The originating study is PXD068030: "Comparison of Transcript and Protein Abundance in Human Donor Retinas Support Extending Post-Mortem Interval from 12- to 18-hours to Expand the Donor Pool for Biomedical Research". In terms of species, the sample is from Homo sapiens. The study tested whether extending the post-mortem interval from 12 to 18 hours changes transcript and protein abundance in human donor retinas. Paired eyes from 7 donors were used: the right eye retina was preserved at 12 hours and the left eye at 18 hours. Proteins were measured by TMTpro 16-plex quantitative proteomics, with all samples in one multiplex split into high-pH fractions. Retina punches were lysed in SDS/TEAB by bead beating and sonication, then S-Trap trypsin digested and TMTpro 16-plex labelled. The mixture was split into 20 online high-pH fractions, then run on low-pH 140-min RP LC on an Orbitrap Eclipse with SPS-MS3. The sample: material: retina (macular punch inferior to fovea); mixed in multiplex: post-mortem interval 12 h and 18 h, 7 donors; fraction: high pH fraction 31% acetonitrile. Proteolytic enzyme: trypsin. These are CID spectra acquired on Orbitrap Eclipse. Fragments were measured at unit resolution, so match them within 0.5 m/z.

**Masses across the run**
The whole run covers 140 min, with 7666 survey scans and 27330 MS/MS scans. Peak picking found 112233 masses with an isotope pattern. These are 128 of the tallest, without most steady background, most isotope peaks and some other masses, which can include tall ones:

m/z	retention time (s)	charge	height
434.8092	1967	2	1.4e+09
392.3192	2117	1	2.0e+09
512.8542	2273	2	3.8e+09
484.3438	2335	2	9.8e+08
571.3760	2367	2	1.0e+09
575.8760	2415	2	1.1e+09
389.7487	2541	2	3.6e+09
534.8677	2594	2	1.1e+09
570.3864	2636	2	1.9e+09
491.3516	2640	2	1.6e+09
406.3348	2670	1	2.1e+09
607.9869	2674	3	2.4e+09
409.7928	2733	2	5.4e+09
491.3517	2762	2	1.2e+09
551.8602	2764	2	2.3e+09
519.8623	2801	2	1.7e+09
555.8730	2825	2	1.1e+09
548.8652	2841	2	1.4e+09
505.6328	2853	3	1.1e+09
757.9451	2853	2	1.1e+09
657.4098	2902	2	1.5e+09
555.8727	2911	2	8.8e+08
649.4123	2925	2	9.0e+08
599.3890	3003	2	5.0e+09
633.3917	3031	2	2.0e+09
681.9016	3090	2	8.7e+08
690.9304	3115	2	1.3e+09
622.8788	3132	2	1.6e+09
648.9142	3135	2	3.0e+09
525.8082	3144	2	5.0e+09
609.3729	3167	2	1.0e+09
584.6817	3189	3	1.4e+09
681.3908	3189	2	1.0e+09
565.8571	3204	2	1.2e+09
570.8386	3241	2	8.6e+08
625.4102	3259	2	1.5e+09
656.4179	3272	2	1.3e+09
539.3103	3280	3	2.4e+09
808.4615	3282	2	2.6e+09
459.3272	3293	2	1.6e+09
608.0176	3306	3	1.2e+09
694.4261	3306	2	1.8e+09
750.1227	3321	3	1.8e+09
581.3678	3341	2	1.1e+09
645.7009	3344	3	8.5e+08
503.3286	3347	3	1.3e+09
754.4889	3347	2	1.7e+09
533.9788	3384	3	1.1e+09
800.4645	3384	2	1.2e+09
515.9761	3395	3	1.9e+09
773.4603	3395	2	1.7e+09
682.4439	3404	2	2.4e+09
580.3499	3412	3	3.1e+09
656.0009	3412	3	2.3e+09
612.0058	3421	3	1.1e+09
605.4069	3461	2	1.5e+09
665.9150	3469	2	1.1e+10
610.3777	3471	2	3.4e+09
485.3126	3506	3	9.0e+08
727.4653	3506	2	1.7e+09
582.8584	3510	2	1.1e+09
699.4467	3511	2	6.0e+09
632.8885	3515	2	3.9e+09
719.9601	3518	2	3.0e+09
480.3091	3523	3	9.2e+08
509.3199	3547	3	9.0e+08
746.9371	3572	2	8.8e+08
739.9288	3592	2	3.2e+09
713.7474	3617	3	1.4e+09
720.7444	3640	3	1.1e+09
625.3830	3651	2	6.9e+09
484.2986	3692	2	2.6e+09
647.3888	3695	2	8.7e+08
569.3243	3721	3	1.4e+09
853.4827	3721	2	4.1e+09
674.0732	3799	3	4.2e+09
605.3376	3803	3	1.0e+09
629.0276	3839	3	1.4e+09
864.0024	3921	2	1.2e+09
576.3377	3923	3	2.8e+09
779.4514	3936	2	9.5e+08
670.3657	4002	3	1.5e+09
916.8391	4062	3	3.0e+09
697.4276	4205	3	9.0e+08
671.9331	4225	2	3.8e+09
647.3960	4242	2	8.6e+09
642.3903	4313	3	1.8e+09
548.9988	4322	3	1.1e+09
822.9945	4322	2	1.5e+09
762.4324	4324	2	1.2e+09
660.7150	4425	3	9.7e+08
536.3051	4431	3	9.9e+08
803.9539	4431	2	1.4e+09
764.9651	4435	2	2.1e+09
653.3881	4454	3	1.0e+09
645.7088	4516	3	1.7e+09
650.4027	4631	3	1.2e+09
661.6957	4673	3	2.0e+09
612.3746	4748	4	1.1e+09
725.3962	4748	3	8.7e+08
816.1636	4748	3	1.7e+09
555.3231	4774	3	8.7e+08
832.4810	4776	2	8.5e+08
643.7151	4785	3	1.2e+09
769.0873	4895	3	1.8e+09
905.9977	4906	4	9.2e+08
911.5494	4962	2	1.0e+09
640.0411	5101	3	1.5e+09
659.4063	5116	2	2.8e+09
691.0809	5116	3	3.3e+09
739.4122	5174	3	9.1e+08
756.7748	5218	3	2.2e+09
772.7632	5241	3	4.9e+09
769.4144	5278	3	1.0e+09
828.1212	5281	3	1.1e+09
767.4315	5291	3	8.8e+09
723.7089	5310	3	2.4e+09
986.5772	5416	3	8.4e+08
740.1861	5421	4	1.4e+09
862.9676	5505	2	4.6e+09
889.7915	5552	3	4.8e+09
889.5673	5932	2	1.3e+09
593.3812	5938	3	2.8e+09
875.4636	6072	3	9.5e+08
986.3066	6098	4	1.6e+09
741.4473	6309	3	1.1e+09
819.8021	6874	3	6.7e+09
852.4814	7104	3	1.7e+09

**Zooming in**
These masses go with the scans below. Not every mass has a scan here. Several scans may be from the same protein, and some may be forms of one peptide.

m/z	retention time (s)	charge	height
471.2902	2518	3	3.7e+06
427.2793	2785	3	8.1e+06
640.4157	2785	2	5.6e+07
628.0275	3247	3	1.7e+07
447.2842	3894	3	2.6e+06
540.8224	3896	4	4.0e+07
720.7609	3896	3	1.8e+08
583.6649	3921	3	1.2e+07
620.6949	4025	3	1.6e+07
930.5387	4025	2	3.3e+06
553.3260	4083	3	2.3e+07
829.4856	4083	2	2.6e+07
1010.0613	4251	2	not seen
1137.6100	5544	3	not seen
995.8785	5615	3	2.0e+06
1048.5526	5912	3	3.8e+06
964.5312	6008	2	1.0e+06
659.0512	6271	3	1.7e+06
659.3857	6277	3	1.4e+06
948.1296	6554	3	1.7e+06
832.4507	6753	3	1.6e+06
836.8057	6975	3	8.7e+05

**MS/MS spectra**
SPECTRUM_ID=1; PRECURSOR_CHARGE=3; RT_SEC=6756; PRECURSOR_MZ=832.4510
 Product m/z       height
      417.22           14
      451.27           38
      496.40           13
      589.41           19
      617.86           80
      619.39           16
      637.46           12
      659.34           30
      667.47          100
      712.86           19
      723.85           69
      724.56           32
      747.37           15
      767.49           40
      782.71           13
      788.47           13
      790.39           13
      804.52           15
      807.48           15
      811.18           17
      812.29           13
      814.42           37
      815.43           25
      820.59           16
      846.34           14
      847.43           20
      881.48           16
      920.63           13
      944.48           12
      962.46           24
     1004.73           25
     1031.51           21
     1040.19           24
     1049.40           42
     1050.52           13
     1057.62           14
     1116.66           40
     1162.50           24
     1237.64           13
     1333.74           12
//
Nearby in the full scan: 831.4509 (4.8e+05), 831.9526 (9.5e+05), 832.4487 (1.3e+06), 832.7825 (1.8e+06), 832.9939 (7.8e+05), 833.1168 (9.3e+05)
Identified fragments:
- 667.47: b10 2+
- 617.86: b9 2+
- 723.85: b11 2+
- 1049.40: y10
- 767.49: b12 2+
- 659.34: y6
- 1004.73: b17 2+
- 962.46: y9
- 1040.19: b18 2+
- 1162.50: y11
- 847.43: y8
- 589.41: b8 2+
- 807.48: b4
- 417.22: y3
- 788.47: y16 2+
- 920.63: b5
- 1050.52: y10 iso1
- 1333.74: b10
- 944.48: y9-H2O
Possible identities: {"(tmtpro)-IFELLADAGVISDSTNGALER": 0.90}

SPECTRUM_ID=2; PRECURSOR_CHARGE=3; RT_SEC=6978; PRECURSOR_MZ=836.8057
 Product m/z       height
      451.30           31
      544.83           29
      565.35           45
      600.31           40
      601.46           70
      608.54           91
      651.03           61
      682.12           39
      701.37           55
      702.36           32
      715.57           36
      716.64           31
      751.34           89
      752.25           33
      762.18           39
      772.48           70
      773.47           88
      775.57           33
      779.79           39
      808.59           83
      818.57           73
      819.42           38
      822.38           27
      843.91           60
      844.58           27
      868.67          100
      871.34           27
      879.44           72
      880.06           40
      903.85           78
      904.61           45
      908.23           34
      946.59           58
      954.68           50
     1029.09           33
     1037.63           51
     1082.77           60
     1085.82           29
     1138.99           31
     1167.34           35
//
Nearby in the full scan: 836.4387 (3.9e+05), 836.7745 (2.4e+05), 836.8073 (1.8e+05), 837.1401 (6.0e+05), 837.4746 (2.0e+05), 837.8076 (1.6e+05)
Identified fragments:
- 751.34: y7
- 808.59: b12 2+
- 879.44: b14 2+
- 843.91: b13 2+
- 1082.77: b18 2+
- 565.35: y5
- 715.57: b10 2+
- 908.23: y18 2+ or b15 2+
- 752.25: y7 iso1
- 1138.99: b19 2+
- 544.83: b7 2+
- 871.34: b14-NH3 2+
- 822.38: y8
Possible identities: {"(tmtpro)-LLYAPLLLVEEGAAGEGYLGR": 0.60}

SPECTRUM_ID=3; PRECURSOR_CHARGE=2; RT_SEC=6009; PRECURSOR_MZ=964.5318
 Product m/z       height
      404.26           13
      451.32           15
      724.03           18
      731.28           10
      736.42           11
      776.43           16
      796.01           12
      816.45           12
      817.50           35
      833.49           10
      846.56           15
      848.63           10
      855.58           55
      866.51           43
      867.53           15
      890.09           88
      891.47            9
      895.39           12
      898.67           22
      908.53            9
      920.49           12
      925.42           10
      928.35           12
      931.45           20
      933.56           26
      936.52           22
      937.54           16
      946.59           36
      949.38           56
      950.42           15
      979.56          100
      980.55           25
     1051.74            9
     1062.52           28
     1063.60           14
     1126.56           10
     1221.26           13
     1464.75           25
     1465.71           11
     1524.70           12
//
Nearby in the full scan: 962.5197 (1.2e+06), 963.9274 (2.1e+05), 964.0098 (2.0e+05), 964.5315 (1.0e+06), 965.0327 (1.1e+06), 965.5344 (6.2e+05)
Identified fragments:
- 979.56: b6
- 949.38: y10
- 866.51: b5
- 1062.52: y11
- 1464.75: b11
- 980.55: b6 iso1
- 931.45: y10-H2O
- 950.42: y10 iso1
- 867.53: b5 iso1
- 1063.60: y11 iso1
- 404.26: b1
- 1524.70: y15
- 1465.71: b11 iso1
- 848.63: b5-H2O
Possible identities: {"(tmtpro)-VLTTFLPDSSVSGTSL": 0.90}

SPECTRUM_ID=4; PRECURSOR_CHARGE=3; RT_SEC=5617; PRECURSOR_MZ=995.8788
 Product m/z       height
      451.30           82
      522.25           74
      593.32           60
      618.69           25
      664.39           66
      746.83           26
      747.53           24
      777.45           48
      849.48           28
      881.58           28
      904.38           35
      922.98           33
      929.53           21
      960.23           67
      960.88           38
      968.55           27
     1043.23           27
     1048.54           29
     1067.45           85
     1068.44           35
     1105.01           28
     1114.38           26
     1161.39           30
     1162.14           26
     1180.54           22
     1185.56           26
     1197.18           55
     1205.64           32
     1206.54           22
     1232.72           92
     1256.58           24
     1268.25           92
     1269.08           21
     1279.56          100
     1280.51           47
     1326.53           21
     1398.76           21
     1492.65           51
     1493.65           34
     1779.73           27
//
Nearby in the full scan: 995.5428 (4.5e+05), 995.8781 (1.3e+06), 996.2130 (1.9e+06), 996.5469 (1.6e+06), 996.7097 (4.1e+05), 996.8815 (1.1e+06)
Identified fragments:
- 1279.56: b8
- 1268.25: b22 2+
- 1232.72: b21 2+
- 1067.45: b6
- 451.30: y1
- 522.25: y2
- 960.23: y17 2+
- 664.39: y4
- 593.32: y3
- 1197.18: b20 2+
- 1492.65: b10
- 777.45: y5
- 1280.51: b8 iso1
- 904.38: b5
- 1068.44: b6 iso1
- 1493.65: b10 iso1
- 1161.39: b19 2+
- 1048.54: y8
- 1105.01: b18 2+
- 881.58: b13-H2O 2+
- 1779.73: b13
- 746.83: b10 2+
- 747.53: y13 2+
- 1180.54: b7
Possible identities: {"(tmtpro)-THC(triox)PIYLVNVSSISAGDVIAAAK(tmtpro)": 0.80}

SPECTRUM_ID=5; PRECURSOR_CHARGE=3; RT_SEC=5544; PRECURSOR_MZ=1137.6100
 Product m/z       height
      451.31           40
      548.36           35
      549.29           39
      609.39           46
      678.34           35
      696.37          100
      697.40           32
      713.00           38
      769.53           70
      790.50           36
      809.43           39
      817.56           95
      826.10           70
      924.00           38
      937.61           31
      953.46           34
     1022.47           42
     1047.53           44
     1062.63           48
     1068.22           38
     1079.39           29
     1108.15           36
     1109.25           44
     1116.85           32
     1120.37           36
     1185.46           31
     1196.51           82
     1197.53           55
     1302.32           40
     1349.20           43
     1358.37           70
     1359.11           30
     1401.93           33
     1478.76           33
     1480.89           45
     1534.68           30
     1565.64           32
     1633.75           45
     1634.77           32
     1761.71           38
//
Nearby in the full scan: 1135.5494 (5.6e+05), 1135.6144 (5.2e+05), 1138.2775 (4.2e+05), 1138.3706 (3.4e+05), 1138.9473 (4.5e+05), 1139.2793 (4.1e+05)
Identified fragments:
- 696.37: y4
- 1196.51: b8
- 1358.37: b23 2+
- 1197.53: b8 iso1
- 609.39: y3
- 1480.89: b26 2+
- 1633.75: b12
- 1349.20: b23-H2O 2+
- 451.31: y1
- 809.43: y5
- 790.50: b5
- 1108.15: y19 2+
- 953.46: b6
- 1401.93: b24 2+
- 1634.77: b12 iso1
- 697.40: y4 iso1
- 1359.11: y23-NH3 2+ or y23-H2O 2+
- 1534.68: b11
Possible identities: {"(tmtpro)-SATLLYDQPLQVFTGSSSSSDLISGTK(tmtpro)": 0.90}

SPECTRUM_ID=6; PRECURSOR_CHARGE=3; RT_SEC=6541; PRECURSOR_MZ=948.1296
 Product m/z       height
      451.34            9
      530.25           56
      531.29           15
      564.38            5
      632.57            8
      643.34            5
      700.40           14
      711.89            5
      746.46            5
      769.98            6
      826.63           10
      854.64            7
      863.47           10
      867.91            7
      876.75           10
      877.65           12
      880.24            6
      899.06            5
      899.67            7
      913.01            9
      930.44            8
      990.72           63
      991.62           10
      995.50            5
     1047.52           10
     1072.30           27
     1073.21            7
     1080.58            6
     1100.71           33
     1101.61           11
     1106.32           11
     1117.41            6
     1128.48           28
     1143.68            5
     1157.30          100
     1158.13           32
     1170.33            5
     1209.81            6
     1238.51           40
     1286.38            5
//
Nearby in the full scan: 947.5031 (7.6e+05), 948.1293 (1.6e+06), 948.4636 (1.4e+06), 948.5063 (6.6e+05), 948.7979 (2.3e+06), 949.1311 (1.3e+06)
Identified fragments:
- 1157.30: b17 2+
- 990.72: b14 2+
- 530.25: y4
- 1100.71: b16 2+
- 1072.30: b15 2+
- 531.29: y4 iso1
- 700.40: y6
- 876.75: b12 2+
- 863.47: y7
- 826.63: b11 2+
- 867.91: b12-H2O 2+
- 769.98: b10 2+
- 643.34: y5
Possible identities: {"(tmtpro)-EEAC(cam)NMAWELLTQVYGIPEER": 0.60}

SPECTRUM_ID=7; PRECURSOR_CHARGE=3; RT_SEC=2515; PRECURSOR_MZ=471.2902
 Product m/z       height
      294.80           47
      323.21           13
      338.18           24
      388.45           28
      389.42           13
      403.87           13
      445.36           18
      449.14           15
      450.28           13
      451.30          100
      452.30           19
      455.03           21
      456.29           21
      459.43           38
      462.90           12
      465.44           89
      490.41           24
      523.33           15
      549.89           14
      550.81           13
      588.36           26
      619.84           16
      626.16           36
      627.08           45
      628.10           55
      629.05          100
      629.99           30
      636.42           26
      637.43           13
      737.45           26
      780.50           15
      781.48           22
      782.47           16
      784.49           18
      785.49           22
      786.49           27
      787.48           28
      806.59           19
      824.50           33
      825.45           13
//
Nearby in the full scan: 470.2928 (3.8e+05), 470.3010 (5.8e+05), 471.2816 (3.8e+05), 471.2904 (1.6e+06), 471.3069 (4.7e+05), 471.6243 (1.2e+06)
Identified fragments:
- 451.30: y1
- 465.44: precursor-H2O 3+
- 294.80: y2 2+
- 824.50: b5
- 737.45: b4
- 636.42: b3
- 588.36: y2
- 338.18: y3 2+
- 452.30: y1 iso1
- 445.36: y5 2+
- 523.33: b2
- 637.43: b3 iso1
- 403.87: b5-H2O 2+
- 825.45: b5 iso1
Possible identities: {"(tmtpro)-AFLTSHK(tmtpro)": 0.95}

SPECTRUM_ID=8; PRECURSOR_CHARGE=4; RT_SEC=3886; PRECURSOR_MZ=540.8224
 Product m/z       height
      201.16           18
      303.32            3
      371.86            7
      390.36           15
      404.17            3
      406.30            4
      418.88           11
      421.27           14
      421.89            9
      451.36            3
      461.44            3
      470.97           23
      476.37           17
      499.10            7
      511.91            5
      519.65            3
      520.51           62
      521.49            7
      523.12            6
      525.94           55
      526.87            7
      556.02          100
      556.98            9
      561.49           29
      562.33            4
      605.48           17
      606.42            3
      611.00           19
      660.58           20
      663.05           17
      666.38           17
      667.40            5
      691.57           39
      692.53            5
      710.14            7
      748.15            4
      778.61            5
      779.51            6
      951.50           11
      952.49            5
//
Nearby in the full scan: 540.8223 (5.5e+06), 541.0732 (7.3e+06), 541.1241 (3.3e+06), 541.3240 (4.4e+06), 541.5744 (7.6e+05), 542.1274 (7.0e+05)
Identified fragments:
- 556.02: y8 2+
- 520.51: y7 2+
- 525.94: b7 2+
- 691.57: y11 2+
- 561.49: b8 2+
- 470.97: y6 2+
- 660.58: b10 2+
- 611.00: b9 2+
- 666.38: b3
- 476.37: b6 2+
- 605.48: y3 or y9 2+
- 663.05: y10 2+
- 390.36: b4 2+
- 421.27: y5 2+
- 951.50: b6
- 418.88: b5 2+
- 371.86: y4 2+
- 710.14: b11 2+
- 499.10: y12 3+
- 779.51: b4
- 778.61: b12 2+
- 667.40: b3 iso1
- 952.49: b6 iso1
- 748.15: y12 2+
- 406.30: b1
- 404.17: y9 3+
- 451.36: y1
- 303.32: y3 2+
- 461.44: y11 3+
Possible identities: {"(tmtpro)-TPYLGDVAVVVHPGK(tmtpro)": 0.99}

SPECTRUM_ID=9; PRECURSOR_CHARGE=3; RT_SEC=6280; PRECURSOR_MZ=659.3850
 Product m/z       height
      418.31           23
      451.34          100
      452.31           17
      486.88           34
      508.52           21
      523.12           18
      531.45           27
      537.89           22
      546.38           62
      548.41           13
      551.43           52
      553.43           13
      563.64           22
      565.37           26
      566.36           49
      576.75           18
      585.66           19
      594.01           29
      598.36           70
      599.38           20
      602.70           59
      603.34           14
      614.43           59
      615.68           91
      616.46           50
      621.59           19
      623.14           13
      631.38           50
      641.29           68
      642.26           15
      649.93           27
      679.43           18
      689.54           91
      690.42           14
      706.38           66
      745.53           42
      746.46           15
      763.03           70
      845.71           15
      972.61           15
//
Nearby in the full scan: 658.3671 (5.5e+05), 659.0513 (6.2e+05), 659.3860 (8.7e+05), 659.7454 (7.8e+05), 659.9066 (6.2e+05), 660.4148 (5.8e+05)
Identified fragments:
- 451.34: y1
- 689.54: b10 2+
- 763.03: b11 2+
- 598.36: y2
- 551.43: b8 2+
- 745.53: y3
- 486.88: b7 2+
- 531.45: b2
- 418.31: b1
- 537.89: y6 2+
- 599.38: y2 iso1
- 452.31: y1 iso1
- 746.46: y3 iso1
- 972.61: b7
Possible identities: {"(tmtpro)-LIALDAAEEFFK(tmtpro) isolated at M+1": 0.99}

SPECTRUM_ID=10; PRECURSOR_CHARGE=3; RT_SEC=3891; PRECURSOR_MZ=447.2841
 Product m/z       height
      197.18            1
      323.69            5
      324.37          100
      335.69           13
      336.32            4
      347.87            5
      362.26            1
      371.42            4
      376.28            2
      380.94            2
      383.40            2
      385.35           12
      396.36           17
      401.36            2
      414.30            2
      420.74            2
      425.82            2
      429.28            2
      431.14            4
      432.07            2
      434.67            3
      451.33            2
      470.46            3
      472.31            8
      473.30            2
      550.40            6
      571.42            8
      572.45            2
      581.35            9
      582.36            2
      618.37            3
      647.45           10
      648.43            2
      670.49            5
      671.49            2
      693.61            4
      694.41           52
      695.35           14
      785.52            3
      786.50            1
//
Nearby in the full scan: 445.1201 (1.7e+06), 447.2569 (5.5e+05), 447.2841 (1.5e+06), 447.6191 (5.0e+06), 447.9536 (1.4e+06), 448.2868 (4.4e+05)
Identified fragments:
- 335.69: b3 2+ or y6 2+
- 385.35: b4 2+
- 472.31: y4
- 571.42: y5
- 785.52: y7
- 470.46: b6 2+
- 572.45: y5 iso1
- 401.36: y3
- 473.30: y4 iso1
- 414.30: a1
- 376.28: b4-H2O 2+
- 786.50: y7 iso1
Possible identities: {"(tmtpro)-HLDVVALLR": 0.90}

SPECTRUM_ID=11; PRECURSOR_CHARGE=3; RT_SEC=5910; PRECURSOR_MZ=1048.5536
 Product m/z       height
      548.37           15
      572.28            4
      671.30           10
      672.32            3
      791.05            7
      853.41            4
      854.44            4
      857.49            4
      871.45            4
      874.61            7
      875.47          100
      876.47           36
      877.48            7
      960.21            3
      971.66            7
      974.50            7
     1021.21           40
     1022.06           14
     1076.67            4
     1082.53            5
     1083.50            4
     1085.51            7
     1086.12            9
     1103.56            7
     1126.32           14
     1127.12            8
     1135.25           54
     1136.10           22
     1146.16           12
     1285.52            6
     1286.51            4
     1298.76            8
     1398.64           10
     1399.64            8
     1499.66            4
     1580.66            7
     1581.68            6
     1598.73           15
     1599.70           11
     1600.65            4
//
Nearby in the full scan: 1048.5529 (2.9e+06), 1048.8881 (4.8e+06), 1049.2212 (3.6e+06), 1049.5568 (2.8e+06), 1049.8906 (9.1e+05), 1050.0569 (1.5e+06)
Identified fragments:
- 875.47: y5
- 1135.25: b18 2+
- 1021.21: b16 2+
- 876.47: y5 iso1
- 548.37: y2
- 1598.73: b12
- 1126.32: b18-H2O 2+
- 1599.70: b12 iso1
- 1398.64: b10
- 1399.64: b10 iso1
- 974.50: y6
- 1580.66: b12-H2O
- 791.05: b12-H2O 2+
- 971.66: b15 2+
- 1103.56: y7
- 1285.52: b9
- 1581.68: b12-H2O iso1
- 857.49: y5-H2O
- 1499.66: b11
- 1076.67: b17-H2O 2+
- 1286.51: b9 iso1
Possible identities: {"(tmtpro)-DSSSMMQTLLTVTQNVEVPETPK(tmtpro)": 0.90}

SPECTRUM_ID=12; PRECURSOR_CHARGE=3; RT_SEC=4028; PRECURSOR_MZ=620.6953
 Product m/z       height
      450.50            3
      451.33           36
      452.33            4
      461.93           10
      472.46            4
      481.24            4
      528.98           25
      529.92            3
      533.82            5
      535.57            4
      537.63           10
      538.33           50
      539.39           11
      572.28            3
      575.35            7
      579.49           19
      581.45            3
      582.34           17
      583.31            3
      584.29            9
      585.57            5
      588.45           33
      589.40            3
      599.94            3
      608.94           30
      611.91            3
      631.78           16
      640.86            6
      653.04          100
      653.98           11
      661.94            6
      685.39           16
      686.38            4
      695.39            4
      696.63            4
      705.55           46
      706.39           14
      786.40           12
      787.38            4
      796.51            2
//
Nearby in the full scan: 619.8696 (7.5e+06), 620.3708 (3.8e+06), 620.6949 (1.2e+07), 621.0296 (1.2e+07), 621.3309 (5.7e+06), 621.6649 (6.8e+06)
Identified fragments:
- 653.04: b11-H2O 2+
- 538.33: y2
- 705.55: b12 2+
- 451.33: y1
- 588.45: b10 2+
- 579.49: b10-H2O 2+
- 685.39: y3
- 786.40: y4
- 539.39: y2 iso1
- 452.33: y1 iso1
- 686.38: y3 iso1
- 787.38: y4 iso1
Possible identities: {"(tmtpro)-GAGELAGTLTFSK(tmtpro)": 0.99}

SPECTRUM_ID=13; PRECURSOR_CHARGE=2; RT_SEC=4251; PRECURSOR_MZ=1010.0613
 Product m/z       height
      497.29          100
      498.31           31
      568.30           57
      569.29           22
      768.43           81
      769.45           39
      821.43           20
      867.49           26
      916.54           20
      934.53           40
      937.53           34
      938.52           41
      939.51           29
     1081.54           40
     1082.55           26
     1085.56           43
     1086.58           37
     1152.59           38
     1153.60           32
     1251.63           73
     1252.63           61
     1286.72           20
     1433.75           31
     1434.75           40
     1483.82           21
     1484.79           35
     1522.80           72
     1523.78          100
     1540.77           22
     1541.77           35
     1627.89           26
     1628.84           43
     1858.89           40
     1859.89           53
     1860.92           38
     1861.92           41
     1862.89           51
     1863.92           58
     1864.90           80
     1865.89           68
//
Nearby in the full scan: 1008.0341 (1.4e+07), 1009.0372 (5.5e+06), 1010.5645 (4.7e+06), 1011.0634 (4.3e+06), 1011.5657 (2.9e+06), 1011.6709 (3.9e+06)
Identified fragments:
- 497.29: y5
- 768.43: y8
- 1251.63: b10
- 1522.80: b13
- 1252.63: b10 iso1
- 568.30: y6
- 1085.56: y11
- 938.52: y10
- 1081.54: b8
- 934.53: b7
- 769.45: y8 iso1
- 1152.59: b9
- 1153.60: b9 iso1
- 498.31: y5 iso1
- 1433.75: b12-H2O
- 939.51: y10 iso1
- 867.49: y9
- 1082.55: b8 iso1
- 1627.89: y17
- 1540.77: y16
- 569.29: y6 iso1
- 1483.82: y15
- 821.43: b6
- 916.54: b7-H2O
Possible identities: {"(tmtpro)-SSGPTSLFAVTVAPPGAR": 0.99}

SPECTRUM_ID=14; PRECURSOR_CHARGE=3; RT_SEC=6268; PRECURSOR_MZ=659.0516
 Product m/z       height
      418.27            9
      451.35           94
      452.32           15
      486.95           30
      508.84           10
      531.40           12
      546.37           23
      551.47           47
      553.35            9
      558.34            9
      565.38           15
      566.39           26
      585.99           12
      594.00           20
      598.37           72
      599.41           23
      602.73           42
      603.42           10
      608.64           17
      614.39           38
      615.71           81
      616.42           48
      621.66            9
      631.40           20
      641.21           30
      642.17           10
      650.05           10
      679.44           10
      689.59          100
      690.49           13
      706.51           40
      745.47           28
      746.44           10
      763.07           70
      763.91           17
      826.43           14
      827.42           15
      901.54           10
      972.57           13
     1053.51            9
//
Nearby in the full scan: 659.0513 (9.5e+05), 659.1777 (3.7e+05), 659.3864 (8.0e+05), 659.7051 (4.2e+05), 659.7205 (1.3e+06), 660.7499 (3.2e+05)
Identified fragments:
- 689.59: b10 2+
- 451.35: y1
- 615.71: b9 2+
- 598.37: y2
- 763.07: b11 2+
- 551.47: b8 2+
- 486.95: b7 2+
- 745.47: y3
- 599.41: y2 iso1
- 452.32: y1 iso1
- 972.57: b7
- 531.40: b2
- 746.44: y3 iso1
- 901.54: b6
- 418.27: b1
Possible identities: {"(tmtpro)-LIALDAAEEFFK(tmtpro)": 0.99}

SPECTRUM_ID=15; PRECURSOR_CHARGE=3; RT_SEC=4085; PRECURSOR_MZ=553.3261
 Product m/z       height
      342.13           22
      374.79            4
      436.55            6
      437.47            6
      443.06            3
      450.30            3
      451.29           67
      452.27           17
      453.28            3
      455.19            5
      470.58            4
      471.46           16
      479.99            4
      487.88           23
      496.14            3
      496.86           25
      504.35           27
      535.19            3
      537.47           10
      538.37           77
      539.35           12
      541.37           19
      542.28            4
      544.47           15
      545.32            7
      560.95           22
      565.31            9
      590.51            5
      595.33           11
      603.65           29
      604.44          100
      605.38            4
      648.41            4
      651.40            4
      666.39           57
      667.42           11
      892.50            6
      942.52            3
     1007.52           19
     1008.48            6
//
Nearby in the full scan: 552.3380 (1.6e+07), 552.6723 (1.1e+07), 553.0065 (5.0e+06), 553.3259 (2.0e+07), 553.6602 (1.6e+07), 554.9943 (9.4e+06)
Identified fragments:
- 604.44: b8 2+
- 538.37: y2
- 451.29: y1
- 666.39: b3
- 504.35: b6 2+
- 496.86: y6 2+
- 487.88: y6-H2O 2+
- 560.95: b7 2+
- 1007.52: b6
- 539.35: y2 iso1
- 667.42: b3 iso1
- 565.31: b2
- 1008.48: b6 iso1
- 892.50: b5
- 374.79: y4-H2O 2+
- 651.40: y3
- 648.41: b3-H2O
Possible identities: {"(tmtpro)-FITPEDLSK(tmtpro)": 0.99}

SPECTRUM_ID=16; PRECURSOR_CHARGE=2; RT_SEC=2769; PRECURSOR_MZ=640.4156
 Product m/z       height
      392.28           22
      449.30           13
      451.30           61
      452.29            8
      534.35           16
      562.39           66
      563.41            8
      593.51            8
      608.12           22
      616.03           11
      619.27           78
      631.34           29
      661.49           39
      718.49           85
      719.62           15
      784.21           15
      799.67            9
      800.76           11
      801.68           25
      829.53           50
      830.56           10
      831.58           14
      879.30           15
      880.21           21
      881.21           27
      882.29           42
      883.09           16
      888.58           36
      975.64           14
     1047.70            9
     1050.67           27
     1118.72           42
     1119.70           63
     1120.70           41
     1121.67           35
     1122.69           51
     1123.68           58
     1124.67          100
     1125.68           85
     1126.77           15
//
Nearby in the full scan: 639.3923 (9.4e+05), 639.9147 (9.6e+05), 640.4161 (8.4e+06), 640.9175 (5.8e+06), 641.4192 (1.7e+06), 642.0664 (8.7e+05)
Identified fragments:
- 718.49: y4
- 619.27: b4
- 562.39: b3
- 451.30: y1
- 829.53: b6
- 661.49: y3
- 888.58: y6
- 631.34: precursor-H2O 2+
- 392.28: b1
- 534.35: a3
- 719.62: y4 iso1
- 831.58: y5
- 449.30: b2
- 830.56: b6 iso1
- 452.29: y1 iso1
- 563.41: b3 iso1
Possible identities: {"(tmtpro)-SGLGPIK(tmtpro)": 0.98}

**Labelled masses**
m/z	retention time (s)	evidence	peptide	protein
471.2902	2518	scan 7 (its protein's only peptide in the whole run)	(tmtpro)-AFLTSHK(tmtpro)	CMTM5 (rests on one peptide)
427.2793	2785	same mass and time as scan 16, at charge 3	(tmtpro)-SGLGPIK(tmtpro)	ZNF385A
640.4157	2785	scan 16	(tmtpro)-SGLGPIK(tmtpro)	ZNF385A
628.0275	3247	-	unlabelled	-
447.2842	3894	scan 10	(tmtpro)-HLDVVALLR	CACNA1F
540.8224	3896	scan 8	(tmtpro)-TPYLGDVAVVVHPGK(tmtpro)	DPYSL5
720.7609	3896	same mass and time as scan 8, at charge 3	(tmtpro)-TPYLGDVAVVVHPGK(tmtpro)	DPYSL5
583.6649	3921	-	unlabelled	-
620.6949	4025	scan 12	(tmtpro)-GAGELAGTLTFSK(tmtpro)	ZNF385A
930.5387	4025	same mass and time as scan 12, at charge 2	(tmtpro)-GAGELAGTLTFSK(tmtpro)	ZNF385A
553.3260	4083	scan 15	(tmtpro)-FITPEDLSK(tmtpro)	HSPA4L
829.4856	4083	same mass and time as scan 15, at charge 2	(tmtpro)-FITPEDLSK(tmtpro)	HSPA4L
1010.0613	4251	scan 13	(tmtpro)-SSGPTSLFAVTVAPPGAR	HNRNPU
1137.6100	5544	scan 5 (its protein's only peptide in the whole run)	(tmtpro)-SATLLYDQPLQVFTGSSSSSDLISGTK(tmtpro)	ERBIN (rests on one peptide)
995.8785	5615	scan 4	(tmtpro)-THC(triox)PIYLVNVSSISAGDVIAAAK(tmtpro) (uncertain)	DPYSL5, if the peptide is right
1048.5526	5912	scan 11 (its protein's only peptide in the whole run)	(tmtpro)-DSSSMMQTLLTVTQNVEVPETPK(tmtpro)	MAGED2 (rests on one peptide)
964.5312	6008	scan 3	(tmtpro)-VLTTFLPDSSVSGTSL	FRY
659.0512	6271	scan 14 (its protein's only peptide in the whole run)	(tmtpro)-LIALDAAEEFFK(tmtpro)	MREG (rests on one peptide)
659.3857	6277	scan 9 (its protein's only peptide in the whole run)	(tmtpro)-LIALDAAEEFFK(tmtpro) isolated at M+1	MREG (rests on one peptide)
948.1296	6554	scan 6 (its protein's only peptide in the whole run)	(tmtpro)-EEAC(cam)NMAWELLTQVYGIPEER (uncertain)	AARS2, if the peptide is right (rests on one peptide)
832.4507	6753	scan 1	(tmtpro)-IFELLADAGVISDSTNGALER	FRY
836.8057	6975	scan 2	(tmtpro)-LLYAPLLLVEEGAAGEGYLGR (uncertain)	CACNA1F, if the peptide is right

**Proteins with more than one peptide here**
- Scans 1 and 3: 2 peptides of Protein furry homolog (FRY, Q5TBA9). These scans cover residues 1036-1056 and 2998-3013 of its 3013 residues.
- Scans 12 and 16: 2 peptides of Zinc finger protein 385A (ZNF385A, Q96PM9). These scans cover residues 233-239 and 305-317 of its 386 residues.